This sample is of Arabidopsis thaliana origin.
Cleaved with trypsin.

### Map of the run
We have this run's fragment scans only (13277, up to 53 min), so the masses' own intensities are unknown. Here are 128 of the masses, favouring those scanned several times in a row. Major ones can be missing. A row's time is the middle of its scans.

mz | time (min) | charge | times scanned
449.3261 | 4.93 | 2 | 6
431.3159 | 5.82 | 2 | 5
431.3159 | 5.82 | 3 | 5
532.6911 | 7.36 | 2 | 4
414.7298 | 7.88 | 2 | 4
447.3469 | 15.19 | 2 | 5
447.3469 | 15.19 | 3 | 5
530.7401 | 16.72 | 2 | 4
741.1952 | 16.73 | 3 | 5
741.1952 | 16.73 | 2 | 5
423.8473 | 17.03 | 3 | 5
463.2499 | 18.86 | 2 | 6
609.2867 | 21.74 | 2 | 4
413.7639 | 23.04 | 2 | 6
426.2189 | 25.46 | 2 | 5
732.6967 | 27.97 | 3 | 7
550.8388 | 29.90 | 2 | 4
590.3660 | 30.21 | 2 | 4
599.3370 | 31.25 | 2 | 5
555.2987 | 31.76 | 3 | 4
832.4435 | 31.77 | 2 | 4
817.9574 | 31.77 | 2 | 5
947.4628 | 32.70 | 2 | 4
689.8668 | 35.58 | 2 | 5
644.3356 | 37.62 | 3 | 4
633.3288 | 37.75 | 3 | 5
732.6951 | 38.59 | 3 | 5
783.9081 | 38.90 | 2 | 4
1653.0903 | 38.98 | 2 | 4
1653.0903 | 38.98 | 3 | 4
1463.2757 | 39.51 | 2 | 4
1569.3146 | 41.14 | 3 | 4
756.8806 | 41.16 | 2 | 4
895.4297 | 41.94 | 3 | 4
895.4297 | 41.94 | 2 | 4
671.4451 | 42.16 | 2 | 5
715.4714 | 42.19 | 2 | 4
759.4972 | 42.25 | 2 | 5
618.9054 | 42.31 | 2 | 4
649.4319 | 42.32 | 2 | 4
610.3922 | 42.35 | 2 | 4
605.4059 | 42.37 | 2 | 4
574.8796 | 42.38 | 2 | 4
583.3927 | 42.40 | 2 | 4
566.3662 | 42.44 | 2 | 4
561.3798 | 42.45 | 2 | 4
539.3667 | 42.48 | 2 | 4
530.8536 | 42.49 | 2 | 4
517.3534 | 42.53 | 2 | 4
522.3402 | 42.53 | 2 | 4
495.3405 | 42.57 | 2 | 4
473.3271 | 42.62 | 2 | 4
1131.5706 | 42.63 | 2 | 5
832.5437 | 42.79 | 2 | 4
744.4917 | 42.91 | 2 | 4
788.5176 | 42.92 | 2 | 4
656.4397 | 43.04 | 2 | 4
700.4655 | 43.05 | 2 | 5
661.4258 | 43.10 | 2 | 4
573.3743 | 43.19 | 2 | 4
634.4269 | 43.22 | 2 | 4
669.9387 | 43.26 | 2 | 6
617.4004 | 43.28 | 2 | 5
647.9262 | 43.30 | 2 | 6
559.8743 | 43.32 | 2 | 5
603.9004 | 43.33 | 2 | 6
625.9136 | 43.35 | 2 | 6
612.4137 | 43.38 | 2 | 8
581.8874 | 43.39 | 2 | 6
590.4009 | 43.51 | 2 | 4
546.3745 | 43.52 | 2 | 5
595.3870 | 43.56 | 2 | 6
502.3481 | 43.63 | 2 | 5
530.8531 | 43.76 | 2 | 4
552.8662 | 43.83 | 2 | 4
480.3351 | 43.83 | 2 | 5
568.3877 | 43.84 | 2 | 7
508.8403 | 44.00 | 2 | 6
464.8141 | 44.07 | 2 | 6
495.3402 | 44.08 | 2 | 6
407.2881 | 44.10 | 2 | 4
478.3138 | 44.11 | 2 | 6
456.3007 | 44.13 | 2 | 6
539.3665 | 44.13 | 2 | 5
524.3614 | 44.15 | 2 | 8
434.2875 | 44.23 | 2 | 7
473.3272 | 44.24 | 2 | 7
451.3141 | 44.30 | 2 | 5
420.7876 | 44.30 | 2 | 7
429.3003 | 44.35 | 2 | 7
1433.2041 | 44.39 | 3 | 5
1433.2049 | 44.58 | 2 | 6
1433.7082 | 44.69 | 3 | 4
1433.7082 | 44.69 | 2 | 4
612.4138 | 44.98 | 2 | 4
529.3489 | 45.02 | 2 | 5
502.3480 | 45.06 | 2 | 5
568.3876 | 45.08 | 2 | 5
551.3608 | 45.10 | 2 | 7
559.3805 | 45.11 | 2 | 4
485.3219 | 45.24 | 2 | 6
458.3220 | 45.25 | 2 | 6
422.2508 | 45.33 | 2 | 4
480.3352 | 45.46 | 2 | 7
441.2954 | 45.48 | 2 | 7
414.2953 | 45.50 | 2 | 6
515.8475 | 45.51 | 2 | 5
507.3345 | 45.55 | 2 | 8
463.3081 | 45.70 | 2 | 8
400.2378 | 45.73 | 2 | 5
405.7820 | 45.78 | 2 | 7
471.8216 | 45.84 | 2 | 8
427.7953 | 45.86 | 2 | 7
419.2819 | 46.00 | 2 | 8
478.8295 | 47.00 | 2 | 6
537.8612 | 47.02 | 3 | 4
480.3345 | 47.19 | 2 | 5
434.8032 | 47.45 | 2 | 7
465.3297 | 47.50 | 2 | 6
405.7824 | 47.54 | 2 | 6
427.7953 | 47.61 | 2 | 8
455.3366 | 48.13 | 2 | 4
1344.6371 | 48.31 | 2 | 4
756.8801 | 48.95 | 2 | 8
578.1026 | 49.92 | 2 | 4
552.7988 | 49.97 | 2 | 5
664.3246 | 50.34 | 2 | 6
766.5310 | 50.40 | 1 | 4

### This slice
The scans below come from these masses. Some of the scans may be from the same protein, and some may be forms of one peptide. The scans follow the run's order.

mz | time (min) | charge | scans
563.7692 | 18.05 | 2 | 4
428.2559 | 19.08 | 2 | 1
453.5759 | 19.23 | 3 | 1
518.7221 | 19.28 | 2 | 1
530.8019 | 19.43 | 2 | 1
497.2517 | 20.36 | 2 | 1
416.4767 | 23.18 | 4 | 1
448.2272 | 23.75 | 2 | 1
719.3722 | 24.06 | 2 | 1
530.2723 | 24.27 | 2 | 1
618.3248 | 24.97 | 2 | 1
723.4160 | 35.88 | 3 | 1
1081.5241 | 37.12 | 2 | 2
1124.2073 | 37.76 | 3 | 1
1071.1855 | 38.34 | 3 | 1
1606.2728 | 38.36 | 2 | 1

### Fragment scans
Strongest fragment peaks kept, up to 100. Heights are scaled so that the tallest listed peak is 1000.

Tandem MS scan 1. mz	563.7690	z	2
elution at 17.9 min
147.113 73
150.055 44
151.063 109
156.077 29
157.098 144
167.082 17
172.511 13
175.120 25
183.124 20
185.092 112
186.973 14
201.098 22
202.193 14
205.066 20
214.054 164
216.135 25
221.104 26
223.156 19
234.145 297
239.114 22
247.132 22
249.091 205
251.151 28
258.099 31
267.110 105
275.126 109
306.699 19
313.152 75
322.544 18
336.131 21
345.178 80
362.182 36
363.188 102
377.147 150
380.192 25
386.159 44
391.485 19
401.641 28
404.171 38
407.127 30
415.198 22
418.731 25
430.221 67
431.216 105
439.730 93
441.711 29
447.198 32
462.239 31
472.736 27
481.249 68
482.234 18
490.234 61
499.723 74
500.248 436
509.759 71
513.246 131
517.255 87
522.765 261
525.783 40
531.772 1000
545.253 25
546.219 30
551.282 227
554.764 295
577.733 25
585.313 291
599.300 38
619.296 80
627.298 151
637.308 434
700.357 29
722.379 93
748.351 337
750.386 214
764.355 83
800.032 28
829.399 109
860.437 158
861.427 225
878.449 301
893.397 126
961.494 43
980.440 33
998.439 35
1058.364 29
Annotated peaks: 147.113 -> y1 +K | 234.145 -> y2 +S | 363.188 -> y3 +E | 500.248 -> y4 +H | 637.308 -> y5 +H | 750.386 -> y6 +I | 878.449 -> y7 +Q | 439.730 -> y7^2 | 513.246 -> y8^2 +M[+15.9949] | 249.091 -> b2 +TM[+15.9949] | 377.147 -> b3 +Q | 490.234 -> b4 +I | 627.298 -> b5 +H | 764.355 -> b6 +H | 893.397 -> b7 +E | 447.198 -> b7^2 | 980.440 -> b8 +S | 216.135 -> y2-18 | 345.178 -> y3-18 | 482.234 -> y4-18 | 619.296 -> y5-18 | 860.437 -> y7-18 | 861.427 -> y7-17 | 431.216 -> y7-17^2 | 961.494 -> y8-64 | 481.249 -> y8-64^2 | 185.092 -> b2-64 | 313.152 -> b3-64 | 700.357 -> b6-64 | 829.399 -> b7-64 | 462.239 -> a4 | 599.300 -> a5 | 531.772 -> parent-64^2 | 554.764 -> parent-18^2 | 223.156 -> internal IH-28 | 239.114 -> internal HE-28 | 247.132 -> internal HH-28 | 251.151 -> internal IH | 267.110 -> internal HE | 275.126 -> internal HH | 386.159 -> internal HHE-18 | 404.171 -> internal HHE | 517.255 -> internal IHHE
Best hit: TM[+15.9949]QIHHESK (prob. 99%)

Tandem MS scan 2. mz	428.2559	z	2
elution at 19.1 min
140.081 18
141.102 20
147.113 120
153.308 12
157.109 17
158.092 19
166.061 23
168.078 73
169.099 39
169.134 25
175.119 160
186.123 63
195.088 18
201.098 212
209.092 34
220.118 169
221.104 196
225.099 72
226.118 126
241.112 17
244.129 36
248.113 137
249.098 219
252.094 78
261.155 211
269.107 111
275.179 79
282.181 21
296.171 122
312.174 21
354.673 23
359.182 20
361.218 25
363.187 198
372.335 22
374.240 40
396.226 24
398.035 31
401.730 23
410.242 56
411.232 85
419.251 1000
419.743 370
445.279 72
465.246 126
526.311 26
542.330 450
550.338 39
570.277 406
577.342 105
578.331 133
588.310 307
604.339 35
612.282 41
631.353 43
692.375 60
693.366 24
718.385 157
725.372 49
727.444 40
Annotated peaks: 147.113 -> y1 +K | 261.155 -> y2 +N | 374.240 -> y3 +I | 445.279 -> y4 +A | 542.330 -> y5 +P | 727.444 -> y7 +GK | 411.232 -> b4 | 244.129 -> y2-17 | 168.078 -> b2-18 | 296.171 -> b3-18 | 465.246 -> b5-17 | 577.342 -> b6-18 | 578.331 -> b6-17 | 692.375 -> b7-17 | 158.092 -> a2 | 419.251 -> parent-18^2 | 419.743 -> parent-17^2 | 141.102 -> internal PA-28 | 169.099 -> internal PA | 186.123 -> internal GK | 282.181 -> internal PAI | 396.226 -> internal PAIN
Best hit: QGKPAINK (prob. 95%)

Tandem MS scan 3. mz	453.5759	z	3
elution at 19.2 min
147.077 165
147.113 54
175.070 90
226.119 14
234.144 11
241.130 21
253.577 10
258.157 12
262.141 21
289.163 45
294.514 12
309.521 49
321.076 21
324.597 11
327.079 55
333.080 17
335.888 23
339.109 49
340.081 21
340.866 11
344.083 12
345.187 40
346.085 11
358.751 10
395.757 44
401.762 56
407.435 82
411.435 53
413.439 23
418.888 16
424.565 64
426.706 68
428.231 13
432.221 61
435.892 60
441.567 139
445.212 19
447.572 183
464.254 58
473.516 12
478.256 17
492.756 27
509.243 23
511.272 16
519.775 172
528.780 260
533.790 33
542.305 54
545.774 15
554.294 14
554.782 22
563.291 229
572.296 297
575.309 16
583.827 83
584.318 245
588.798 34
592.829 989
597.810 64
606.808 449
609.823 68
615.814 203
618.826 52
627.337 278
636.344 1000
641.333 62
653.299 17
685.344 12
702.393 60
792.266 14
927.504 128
Annotated peaks: 147.113 -> y1 +K | 262.141 -> y2 +D | 702.393 -> y6 | 927.504 -> y8 +PQ | 464.254 -> y8^2 | 542.305 -> y9^2 +R | 592.829 -> y10^2 +T | 636.344 -> y11^2 +S | 424.565 -> y11^3 | 175.070 -> b2 +SS | 432.221 -> b4 +TR | 492.756 -> b9^2 | 606.808 -> b11^2 +LD | 533.790 -> y9-17^2 | 583.827 -> y10-18^2 | 584.318 -> y10-17^2 | 627.337 -> y11-18^2 | 147.077 -> a2 | 447.572 -> parent-18^3 | 226.119 -> internal PQ | 258.157 -> internal TR | 345.187 -> internal STR
Best hit: SSTRPQGNRLDK (prob. 99%)

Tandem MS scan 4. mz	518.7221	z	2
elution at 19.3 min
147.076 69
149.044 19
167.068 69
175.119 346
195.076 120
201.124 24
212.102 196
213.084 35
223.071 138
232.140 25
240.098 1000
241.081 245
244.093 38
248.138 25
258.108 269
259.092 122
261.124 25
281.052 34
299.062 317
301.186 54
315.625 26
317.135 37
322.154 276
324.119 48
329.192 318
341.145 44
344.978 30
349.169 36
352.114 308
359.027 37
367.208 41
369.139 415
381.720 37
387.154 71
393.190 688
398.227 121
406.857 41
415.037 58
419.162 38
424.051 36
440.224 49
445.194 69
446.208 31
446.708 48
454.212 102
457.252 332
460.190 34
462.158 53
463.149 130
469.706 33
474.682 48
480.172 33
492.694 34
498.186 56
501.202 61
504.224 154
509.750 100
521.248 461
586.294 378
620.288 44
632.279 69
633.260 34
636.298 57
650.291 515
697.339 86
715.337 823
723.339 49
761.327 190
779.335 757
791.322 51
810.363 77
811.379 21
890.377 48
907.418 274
Annotated peaks: 175.119 -> y1 +R | 322.154 -> y2 +M[+15.9949] | 393.190 -> y3 +A | 521.248 -> y4 +Q | 650.291 -> y5 +E | 779.335 -> y6 +E | 258.108 -> b2 +EQ | 387.154 -> b3 +E | 329.192 -> y3-64 | 457.252 -> y4-64 | 504.224 -> y4-17 | 586.294 -> y5-64 | 632.279 -> y5-18 | 633.260 -> y5-17 | 317.135 -> y5-17^2 | 715.337 -> y6-64 | 761.327 -> y6-18 | 445.194 -> y7-18^2 | 240.098 -> b2-18 | 241.081 -> b2-17 | 369.139 -> b3-18 | 498.186 -> b4-18 | 259.092 -> internal EE
Best hit: EQEEQAM[+15.9949]R (prob. 99%)

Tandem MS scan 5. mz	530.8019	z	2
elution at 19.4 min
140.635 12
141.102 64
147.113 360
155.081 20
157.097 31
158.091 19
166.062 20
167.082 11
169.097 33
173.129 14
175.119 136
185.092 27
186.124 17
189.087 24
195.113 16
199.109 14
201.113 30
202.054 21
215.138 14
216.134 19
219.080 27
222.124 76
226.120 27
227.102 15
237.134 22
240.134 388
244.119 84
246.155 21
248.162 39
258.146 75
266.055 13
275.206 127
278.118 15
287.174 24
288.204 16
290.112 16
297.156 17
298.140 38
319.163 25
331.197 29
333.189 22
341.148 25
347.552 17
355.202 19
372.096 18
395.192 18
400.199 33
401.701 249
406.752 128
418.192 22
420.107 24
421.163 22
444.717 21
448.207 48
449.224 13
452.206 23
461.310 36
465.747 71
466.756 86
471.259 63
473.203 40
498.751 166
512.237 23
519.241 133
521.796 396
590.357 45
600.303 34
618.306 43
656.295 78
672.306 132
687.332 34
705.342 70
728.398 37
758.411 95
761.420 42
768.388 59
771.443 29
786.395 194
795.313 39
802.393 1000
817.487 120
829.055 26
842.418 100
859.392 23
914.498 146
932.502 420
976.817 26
Annotated peaks: 147.113 -> y1 +K | 275.206 -> y2 +K | 461.310 -> y4 +SV | 590.357 -> y5 +E | 817.487 -> y7 +NI | 932.502 -> y8 +D | 466.756 -> y8^2 | 471.259 -> b4 | 600.303 -> b5 +E | 687.332 -> b6 +S | 786.395 -> b7 +V | 914.498 -> b8 +K | 226.120 -> b2-18 | 227.102 -> b2-17 | 341.148 -> b3-17 | 768.388 -> b7-18 | 216.134 -> a2 | 758.411 -> a7 | 521.796 -> parent-18^2
Best hit: KDNIESVKK (prob. 99%)

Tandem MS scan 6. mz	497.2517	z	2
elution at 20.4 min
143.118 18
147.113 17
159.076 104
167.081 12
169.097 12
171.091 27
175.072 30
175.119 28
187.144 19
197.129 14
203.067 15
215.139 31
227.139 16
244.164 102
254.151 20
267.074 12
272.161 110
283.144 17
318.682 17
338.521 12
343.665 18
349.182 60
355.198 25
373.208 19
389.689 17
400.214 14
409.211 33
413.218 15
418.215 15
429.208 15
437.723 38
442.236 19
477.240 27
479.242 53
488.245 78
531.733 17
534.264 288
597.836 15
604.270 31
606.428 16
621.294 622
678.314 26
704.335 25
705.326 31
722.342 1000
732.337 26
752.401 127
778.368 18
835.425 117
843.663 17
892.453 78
Annotated peaks: 175.119 -> y1 +R | 349.182 -> y3 +SS | 477.240 -> y4 +Q | 534.264 -> y5 +G | 621.294 -> y6 +S | 722.342 -> y7 +T | 835.425 -> y8 +L | 418.215 -> y8^2 | 892.453 -> y9 +G | 159.076 -> b2 +TG | 272.161 -> b3 +L | 373.208 -> b4 +T | 604.270 -> y6-17 | 704.335 -> y7-18 | 409.211 -> y8-18^2 | 437.723 -> y9-18^2 | 254.151 -> b3-18 | 355.198 -> b4-18 | 244.164 -> a3 | 488.245 -> parent-18^2 | 175.072 -> internal SS | 187.144 -> internal LT-28 | 197.129 -> internal LT-18 | 215.139 -> internal LT
Best hit: TGLTSGQSSR (prob. 99%)

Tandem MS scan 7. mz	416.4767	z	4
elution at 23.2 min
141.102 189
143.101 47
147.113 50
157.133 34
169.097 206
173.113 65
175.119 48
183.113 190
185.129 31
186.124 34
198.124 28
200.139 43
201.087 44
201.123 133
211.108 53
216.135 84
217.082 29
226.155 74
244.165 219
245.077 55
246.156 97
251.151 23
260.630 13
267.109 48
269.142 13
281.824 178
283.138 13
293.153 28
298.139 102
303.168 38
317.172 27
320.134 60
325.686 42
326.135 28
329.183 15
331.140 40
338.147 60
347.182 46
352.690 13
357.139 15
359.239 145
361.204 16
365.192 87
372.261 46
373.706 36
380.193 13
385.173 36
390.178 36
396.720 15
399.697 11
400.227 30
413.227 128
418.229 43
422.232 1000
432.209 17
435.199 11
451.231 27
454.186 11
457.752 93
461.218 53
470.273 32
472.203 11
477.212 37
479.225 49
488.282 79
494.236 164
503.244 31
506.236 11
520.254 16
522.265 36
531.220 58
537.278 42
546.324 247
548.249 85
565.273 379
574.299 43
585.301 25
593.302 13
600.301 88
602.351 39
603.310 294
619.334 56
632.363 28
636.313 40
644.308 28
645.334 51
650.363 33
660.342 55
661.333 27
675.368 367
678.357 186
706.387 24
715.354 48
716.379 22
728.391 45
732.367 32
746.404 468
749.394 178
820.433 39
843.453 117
Annotated peaks: 147.113 -> y1 +K | 244.165 -> y2 +P | 372.261 -> y3 +K | 546.324 -> y5 +SS | 675.368 -> y6 +E | 746.404 -> y7 +A | 373.706 -> y7^2 | 843.453 -> y8 +P | 422.232 -> y8^2 | 281.824 -> y8^3 | 457.752 -> y9^2 +A | 329.183 -> y10^3 +A | 365.192 -> b3 +NLH | 494.236 -> b4 +E | 565.273 -> b5 +A | 283.138 -> b5^2 | 678.357 -> b6 +L | 749.394 -> b7 +A | 820.433 -> b8 +A | 226.155 -> y2-18 | 728.391 -> y7-18 | 413.227 -> y8-18^2 | 211.108 -> b2-17 | 347.182 -> b3-18 | 477.212 -> b4-17 | 548.249 -> b5-17 | 660.342 -> b6-18 | 661.333 -> b6-17 | 732.367 -> b7-17 | 200.139 -> a2 | 537.278 -> a5 | 650.363 -> a6 | 141.102 -> internal AP-28 | 157.133 -> internal AL-28 | 169.097 -> internal AP | 185.129 -> internal AL | 198.124 -> internal SK-18 | 201.087 -> internal EA | 216.135 -> internal SK | 217.082 -> internal ES | 251.151 -> internal LH | 267.109 -> internal HE | 298.139 -> internal PAE | 303.168 -> internal SSK | 320.134 -> internal HEA-18 | 338.147 -> internal HEA | 380.193 -> internal LHE | 385.173 -> internal PAES | 432.209 -> internal ESSK | 451.231 -> internal LHEA | 472.203 -> internal PAESS | 600.301 -> internal PAESSK
Best hit: NLHEALAAPAESSKPK (prob. 99%)

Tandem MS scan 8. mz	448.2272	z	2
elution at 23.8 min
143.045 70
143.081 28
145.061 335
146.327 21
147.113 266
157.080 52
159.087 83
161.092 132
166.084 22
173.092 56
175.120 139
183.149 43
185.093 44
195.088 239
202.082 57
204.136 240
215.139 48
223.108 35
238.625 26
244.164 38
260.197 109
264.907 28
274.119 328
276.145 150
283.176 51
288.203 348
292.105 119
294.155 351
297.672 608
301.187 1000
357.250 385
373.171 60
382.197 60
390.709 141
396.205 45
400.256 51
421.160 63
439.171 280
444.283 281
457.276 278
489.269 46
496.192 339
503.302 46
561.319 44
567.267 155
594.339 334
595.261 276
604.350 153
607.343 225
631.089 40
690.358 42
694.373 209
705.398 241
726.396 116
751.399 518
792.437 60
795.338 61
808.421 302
Annotated peaks: 147.113 -> y1 +K | 260.197 -> y2 +L | 357.250 -> y3 +P | 444.283 -> y4 +S | 607.343 -> y5 +Y | 694.373 -> y6 +S | 751.399 -> y7 +G | 808.421 -> y8 +G | 145.061 -> b2 +SG | 202.082 -> b3 +G | 396.205 -> y8-17^2
Best hit: SGGSYSPLK (prob. 90%)

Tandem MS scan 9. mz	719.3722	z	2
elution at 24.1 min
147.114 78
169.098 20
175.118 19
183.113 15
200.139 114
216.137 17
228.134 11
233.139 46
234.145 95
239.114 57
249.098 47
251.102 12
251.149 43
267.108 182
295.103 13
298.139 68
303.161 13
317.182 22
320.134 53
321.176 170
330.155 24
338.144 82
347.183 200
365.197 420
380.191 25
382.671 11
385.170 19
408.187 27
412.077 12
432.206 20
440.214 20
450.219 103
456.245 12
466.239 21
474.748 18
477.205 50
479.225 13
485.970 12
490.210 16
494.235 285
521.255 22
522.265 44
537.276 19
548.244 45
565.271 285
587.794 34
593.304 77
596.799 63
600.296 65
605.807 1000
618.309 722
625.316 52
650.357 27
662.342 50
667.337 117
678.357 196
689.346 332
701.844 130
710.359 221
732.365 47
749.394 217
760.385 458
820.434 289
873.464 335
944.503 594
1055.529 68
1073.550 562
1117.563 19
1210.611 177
Compared with scan 7, this peptide measures about 225.15 Da lighter. Recurring here: that scan's b3, b4, b5, b6, b7, b8 and y1. Moved by the same mass: scan 7's y5 to 321.176 (y3 here), y6 to 450.219 (y4 here), y7 to 521.255 (y5 here), y8 to 618.309 (y6 here).
Annotated peaks: 147.114 -> y1 +K | 234.145 -> y2 +S | 321.176 -> y3 +S | 450.219 -> y4 +E | 521.255 -> y5 +A | 618.309 -> y6 +P | 689.346 -> y7 +A | 760.385 -> y8 +A | 873.464 -> y9 +L | 944.503 -> y10 +A | 1073.550 -> y11 +E | 537.276 -> y11^2 | 1210.611 -> y12 +H | 605.807 -> y12^2 | 662.342 -> y13^2 +L | 228.134 -> b2 +NL | 365.197 -> b3 +H | 494.235 -> b4 +E | 565.271 -> b5 +A | 678.357 -> b6 +L | 749.394 -> b7 +A | 820.434 -> b8 +A | 1117.563 -> b11 +PAE | 216.137 -> y2-18 | 432.206 -> y4-18 | 600.296 -> y6-18 | 1055.529 -> y11-18 | 596.799 -> y12-18^2 | 347.183 -> b3-18 | 477.205 -> b4-17 | 548.244 -> b5-17 | 732.365 -> b7-17 | 200.139 -> a2 | 466.239 -> a4 | 650.357 -> a6 | 710.359 -> parent-18^2 | 169.098 -> internal AP | 239.114 -> internal HE-28 | 249.098 -> internal HE-18 | 251.149 -> internal LH | 267.108 -> internal HE | 298.139 -> internal PAE | 320.134 -> internal HEA-18 | 338.144 -> internal HEA | 380.191 -> internal LHE | 385.170 -> internal PAES
Best hit: NLHEALAAPAESSK (prob. 99%)

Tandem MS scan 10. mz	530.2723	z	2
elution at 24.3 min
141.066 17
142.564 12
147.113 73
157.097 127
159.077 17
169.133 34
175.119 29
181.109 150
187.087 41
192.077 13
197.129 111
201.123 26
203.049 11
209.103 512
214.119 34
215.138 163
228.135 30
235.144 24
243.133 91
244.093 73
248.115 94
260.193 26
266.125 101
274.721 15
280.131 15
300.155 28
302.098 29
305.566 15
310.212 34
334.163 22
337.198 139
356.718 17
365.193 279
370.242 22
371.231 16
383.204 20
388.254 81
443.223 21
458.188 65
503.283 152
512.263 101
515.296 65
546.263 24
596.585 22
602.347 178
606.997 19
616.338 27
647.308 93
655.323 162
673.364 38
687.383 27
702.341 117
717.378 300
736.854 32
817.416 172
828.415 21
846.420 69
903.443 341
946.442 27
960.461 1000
Annotated peaks: 147.113 -> y1 +K | 388.254 -> y3 +QL | 503.283 -> y4 +D | 602.347 -> y5 +V | 717.378 -> y6 +D | 846.420 -> y7 +E | 903.443 -> y8 +G | 960.461 -> y9 +G | 157.097 -> b2 +VG | 214.119 -> b3 +G | 458.188 -> b5 +ED | 370.242 -> y3-18 | 371.231 -> y3-17 | 828.415 -> y7-18 | 443.223 -> y8-18^2 | 244.093 -> internal DQ | 302.098 -> internal GED
Best hit: VGGEDVDQLK (prob. 99%)

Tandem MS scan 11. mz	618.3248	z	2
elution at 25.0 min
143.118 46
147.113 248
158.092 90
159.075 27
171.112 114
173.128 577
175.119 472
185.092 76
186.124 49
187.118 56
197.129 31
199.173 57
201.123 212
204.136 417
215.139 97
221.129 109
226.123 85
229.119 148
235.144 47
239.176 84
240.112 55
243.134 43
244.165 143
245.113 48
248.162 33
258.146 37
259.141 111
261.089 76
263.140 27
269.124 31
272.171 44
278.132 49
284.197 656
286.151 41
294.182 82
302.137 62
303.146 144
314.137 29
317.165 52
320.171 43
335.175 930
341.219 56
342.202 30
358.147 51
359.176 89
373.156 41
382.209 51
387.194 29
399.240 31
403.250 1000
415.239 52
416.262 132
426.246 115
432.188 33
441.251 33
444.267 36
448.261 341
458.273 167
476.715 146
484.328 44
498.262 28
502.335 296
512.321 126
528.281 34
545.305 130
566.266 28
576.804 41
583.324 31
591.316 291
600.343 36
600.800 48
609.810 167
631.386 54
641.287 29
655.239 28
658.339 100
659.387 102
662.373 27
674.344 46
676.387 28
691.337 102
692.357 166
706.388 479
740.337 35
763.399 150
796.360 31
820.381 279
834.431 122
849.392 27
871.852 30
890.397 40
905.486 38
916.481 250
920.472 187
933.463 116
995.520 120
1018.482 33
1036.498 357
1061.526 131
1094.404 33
Annotated peaks: 175.119 -> y1 +R | 416.262 -> y3 +LQ | 545.305 -> y4 +E | 674.344 -> y5 +E | 916.481 -> y7 +EL | 320.171 -> b2 +YR | 691.337 -> b5 +ELE | 820.381 -> b6 +E | 933.463 -> b7 +L | 1061.526 -> b8 +Q | 158.092 -> y1-17 | 286.151 -> y2-17 | 399.240 -> y3-17 | 528.281 -> y4-17 | 303.146 -> b2-17 | 432.188 -> b3-17 | 609.810 -> parent-17^2
Best hit: YRELEELQR (prob. 99%)

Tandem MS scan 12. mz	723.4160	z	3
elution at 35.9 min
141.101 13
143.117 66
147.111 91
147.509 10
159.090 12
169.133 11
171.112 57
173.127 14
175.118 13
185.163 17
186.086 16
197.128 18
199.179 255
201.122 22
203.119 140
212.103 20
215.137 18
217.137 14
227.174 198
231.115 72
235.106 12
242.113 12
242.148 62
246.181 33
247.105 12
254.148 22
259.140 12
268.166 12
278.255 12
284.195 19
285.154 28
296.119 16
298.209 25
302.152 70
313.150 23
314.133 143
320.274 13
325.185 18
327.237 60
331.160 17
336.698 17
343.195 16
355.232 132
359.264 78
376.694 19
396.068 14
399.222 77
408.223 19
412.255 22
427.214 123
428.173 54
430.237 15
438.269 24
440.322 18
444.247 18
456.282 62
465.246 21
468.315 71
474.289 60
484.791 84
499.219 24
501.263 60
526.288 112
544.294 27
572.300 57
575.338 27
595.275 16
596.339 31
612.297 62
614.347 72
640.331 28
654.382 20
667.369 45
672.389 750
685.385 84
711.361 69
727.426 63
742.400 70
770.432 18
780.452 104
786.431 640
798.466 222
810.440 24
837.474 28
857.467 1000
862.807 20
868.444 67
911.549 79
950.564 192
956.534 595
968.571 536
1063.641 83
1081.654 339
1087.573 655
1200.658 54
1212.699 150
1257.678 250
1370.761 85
Annotated peaks: 147.111 -> y1 +K | 246.181 -> y2 +V | 359.264 -> y3 +L | 474.289 -> y4 +D | 575.338 -> y5 +T | 672.389 -> y6 +P | 336.698 -> y6^2 | 786.431 -> y7 +N | 857.467 -> y8 +A | 956.534 -> y9 +V | 1087.573 -> y10 +M | 544.294 -> y10^2 | 1200.658 -> y11 +I | 1257.678 -> y12 +G | 1370.761 -> y13 +L | 227.174 -> b2 +IL | 298.209 -> b3 +A | 355.232 -> b4 +G | 468.315 -> b5 +L | 727.426 -> b8 +TTG | 798.466 -> b9 +A | 911.549 -> b10 +L | 968.571 -> b11 +G | 1081.654 -> b12 +I | 1212.699 -> b13 +M | 456.282 -> y4-18 | 654.382 -> y6-18 | 780.452 -> b9-18 | 950.564 -> b11-18 | 1063.641 -> b12-18 | 199.179 -> a2 | 327.237 -> a4 | 440.322 -> a5 | 143.117 -> internal GL-28 | 171.112 -> internal GL | 186.086 -> internal AN | 197.128 -> internal LT-18 | 203.119 -> internal MV-28 | 212.103 -> internal NP | 215.137 -> internal LT | 231.115 -> internal MV | 242.148 -> internal LAG | 284.195 -> internal LGI | 285.154 -> internal VAN | 302.152 -> internal GIM | 313.150 -> internal NPT | 314.133 -> internal PTD | 331.160 -> internal TTGA | 343.195 -> internal AGLT | 427.214 -> internal PTDL | 428.173 -> internal NPTD | 526.288 -> internal PTDLV
Best hit: ILAGLTTGALGIMVANPTDLVK (prob. 99%)

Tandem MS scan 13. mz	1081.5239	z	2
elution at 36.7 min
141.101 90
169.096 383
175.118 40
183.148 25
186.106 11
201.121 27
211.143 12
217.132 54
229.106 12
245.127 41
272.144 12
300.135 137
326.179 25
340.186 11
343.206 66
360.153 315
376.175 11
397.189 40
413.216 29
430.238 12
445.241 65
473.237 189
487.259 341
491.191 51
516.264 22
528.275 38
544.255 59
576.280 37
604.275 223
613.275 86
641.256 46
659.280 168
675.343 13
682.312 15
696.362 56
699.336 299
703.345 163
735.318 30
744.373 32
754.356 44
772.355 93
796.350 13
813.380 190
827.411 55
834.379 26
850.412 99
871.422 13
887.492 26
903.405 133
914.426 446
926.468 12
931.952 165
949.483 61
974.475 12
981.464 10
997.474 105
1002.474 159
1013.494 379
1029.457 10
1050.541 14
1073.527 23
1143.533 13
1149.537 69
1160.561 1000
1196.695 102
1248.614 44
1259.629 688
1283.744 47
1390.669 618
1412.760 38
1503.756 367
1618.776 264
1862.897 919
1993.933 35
Annotated peaks: none
Best hit: unknown

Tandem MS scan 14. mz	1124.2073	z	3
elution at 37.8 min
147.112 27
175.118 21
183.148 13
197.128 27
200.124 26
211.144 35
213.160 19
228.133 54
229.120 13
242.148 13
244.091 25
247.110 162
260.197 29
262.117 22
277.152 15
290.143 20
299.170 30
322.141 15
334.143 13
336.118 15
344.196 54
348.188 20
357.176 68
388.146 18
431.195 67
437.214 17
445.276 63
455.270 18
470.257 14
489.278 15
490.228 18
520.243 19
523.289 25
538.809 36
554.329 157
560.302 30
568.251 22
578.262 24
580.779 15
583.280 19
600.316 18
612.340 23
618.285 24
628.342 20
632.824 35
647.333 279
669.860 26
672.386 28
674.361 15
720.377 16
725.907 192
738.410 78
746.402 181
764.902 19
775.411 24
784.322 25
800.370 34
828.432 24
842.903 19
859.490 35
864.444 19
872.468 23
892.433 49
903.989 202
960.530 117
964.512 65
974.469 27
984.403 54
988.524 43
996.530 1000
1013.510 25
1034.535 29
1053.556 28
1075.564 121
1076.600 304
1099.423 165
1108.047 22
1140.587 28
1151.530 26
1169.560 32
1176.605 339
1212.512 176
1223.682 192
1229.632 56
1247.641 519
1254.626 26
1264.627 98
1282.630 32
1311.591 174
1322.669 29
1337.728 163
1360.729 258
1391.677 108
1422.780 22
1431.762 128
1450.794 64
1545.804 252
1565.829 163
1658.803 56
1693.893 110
Annotated peaks: 175.118 -> y1 +R | 290.143 -> y2 +D | 437.214 -> y3 +F | 568.251 -> y4 +M | 784.322 -> y6 +DT | 984.403 -> y8 +EA | 1099.423 -> y9 +D | 1212.512 -> y10 +L | 1311.591 -> y11 +V | 1034.535 -> b9 | 583.280 -> b10^2 +M | 1264.627 -> b11 +V | 632.824 -> b11^2 | 800.370 -> b14^2 +YGD | 892.433 -> b16^2 +IA
Best hit: ILQHIEEGNMVYGDIAYLVLDEADTMFDR (prob. 90%)

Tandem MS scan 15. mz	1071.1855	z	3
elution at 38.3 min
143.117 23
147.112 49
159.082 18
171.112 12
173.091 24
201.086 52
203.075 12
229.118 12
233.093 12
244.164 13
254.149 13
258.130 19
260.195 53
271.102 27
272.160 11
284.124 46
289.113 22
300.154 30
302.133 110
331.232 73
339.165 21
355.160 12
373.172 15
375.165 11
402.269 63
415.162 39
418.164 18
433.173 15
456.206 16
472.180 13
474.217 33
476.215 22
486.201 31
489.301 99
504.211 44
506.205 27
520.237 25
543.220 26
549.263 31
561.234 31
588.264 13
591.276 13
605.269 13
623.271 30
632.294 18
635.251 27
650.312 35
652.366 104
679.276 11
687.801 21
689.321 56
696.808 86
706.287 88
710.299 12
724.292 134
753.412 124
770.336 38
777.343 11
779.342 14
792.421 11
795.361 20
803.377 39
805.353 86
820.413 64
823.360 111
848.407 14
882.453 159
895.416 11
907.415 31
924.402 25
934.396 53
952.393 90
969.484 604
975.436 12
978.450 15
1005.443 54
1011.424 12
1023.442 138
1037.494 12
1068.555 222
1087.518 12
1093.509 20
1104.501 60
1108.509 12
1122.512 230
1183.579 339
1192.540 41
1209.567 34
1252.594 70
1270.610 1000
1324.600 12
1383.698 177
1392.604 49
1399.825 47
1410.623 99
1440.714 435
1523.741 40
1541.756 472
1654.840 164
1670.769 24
Annotated peaks: 147.112 -> y1 +K | 260.195 -> y2 +I | 331.232 -> y3 +A | 402.269 -> y4 +A | 489.301 -> y5 +S | 652.366 -> y6 +Y | 753.412 -> y7 +T | 882.453 -> y8 +E | 969.484 -> y9 +S | 1068.555 -> y10 +V | 1183.579 -> y11 +D | 1270.610 -> y12 +S | 1383.698 -> y13 +I | 1440.714 -> y14 +G | 1541.756 -> y15 +T | 1654.840 -> y16 +I | 201.086 -> b2 +AE | 302.133 -> b3 +T | 433.173 -> b4 +M | 504.211 -> b5 +A | 561.234 -> b6 +G | 724.292 -> b7 +Y | 823.360 -> b8 +V | 952.393 -> b9 +E | 1023.442 -> b10 +A | 1122.512 -> b11 +V | 1410.623 -> b14 +SNS | 1670.769 -> b16 +FI | 1252.594 -> y12-18 | 1523.741 -> y15-18 | 284.124 -> b3-18 | 415.162 -> b4-18 | 486.201 -> b5-18 | 543.220 -> b6-18 | 706.287 -> b7-18 | 805.353 -> b8-18 | 934.396 -> b9-18 | 1005.443 -> b10-18 | 1104.501 -> b11-18 | 1392.604 -> b14-18 | 173.091 -> a2 | 476.215 -> a5 | 795.361 -> a8 | 143.117 -> internal AV-28 | 171.112 -> internal AV | 229.118 -> internal VE | 233.093 -> internal TM | 254.149 -> internal ITG-18 | 271.102 -> internal SNS-18 | 272.160 -> internal ITG | 289.113 -> internal SNS | 300.154 -> internal VEA | 373.172 -> internal GISD
Best hit: AETMAGYVEAVSNSFITGISDVSETYSAAIK (prob. 99%)

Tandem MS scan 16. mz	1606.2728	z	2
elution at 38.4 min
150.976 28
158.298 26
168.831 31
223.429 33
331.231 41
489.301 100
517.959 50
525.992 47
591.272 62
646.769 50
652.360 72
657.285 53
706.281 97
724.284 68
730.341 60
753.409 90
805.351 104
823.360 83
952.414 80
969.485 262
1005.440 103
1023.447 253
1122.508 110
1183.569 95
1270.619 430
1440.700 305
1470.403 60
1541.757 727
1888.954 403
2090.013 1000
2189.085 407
Same neutral mass as scan 15, at another charge and at about the same time. Shared peaks include that scan's y5, y6, y7, y9, y11, y12, y14 and y15.
Annotated peaks: 331.231 -> y3 +AIK | 489.301 -> y5 +SA | 652.360 -> y6 +Y | 753.409 -> y7 +T | 969.485 -> y9 +SE | 1183.569 -> y11 +DV | 1270.619 -> y12 +S | 1440.700 -> y14 +GI | 1541.757 -> y15 +T | 1888.954 -> y18 +SFI | 2090.013 -> y20 +SN | 2189.085 -> y21 +V | 724.284 -> b7 | 823.360 -> b8 +V | 952.414 -> b9 +E | 1023.447 -> b10 +A | 1122.508 -> b11 +V | 706.281 -> b7-18 | 805.351 -> b8-18 | 1005.440 -> b10-18
Best hit: AETMAGYVEAVSNSFITGISDVSETYSAAIK (prob. 99%)

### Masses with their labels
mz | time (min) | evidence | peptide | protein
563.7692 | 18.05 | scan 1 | TM[+15.9949]QIHHESK | MBS2 (or a close relative)
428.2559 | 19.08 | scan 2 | QGKPAINK | IWS1
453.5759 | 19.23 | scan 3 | SSTRPQGNRLDK | hypothetical protein (A0A384L4L6)
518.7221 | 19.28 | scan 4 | EQEEQAM[+15.9949]R | hypothetical protein (A0A384L4L6)
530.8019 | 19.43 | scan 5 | KDNIESVKK | EBP2
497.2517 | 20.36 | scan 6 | TGLTSGQSSR | IWS1
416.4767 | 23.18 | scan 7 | NLHEALAAPAESSKPK | MBS2
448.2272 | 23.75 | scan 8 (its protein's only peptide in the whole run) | SGGSYSPLK | MORF5 (or a close relative) (rests on one peptide)
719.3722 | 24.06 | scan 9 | NLHEALAAPAESSK | MBS2
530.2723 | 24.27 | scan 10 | VGGEDVDQLK | RZ1B
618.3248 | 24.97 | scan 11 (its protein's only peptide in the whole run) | YRELEELQR | At1g10890 (rests on one peptide)
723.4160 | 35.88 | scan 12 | ILAGLTTGALGIMVANPTDLVK | PUMP1
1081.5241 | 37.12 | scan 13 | no label | -
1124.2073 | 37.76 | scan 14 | ILQHIEEGNMVYGDIAYLVLDEADTMFDR | RH39
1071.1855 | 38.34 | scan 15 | AETMAGYVEAVSNSFITGISDVSETYSAAIK | DUF7798 domain-containing protein (A0A178VMJ6)
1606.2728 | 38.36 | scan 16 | AETMAGYVEAVSNSFITGISDVSETYSAAIK | DUF7798 domain-containing protein (A0A178VMJ6)

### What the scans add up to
- Scans 1, 7 and 9: 3 peptides of Protein METHYLENE BLUE SENSITIVITY 2 (MBS2, Q9FFD8). These scans cover residues 61-69 and 80-95 of its 104 residues. 1 of the peptides could also come from a close relative.
- Scans 2 and 6: 2 peptides of Protein IWS1 homolog 1 (IWS1, F4ICK8). These scans cover residues 253-260 and 417-426 of its 502 residues.
- Scans 3 and 4: 2 peptides of hypothetical protein (At3g52220, A0A384L4L6). These scans cover residues 74-81 and 90-101 of its 237 residues.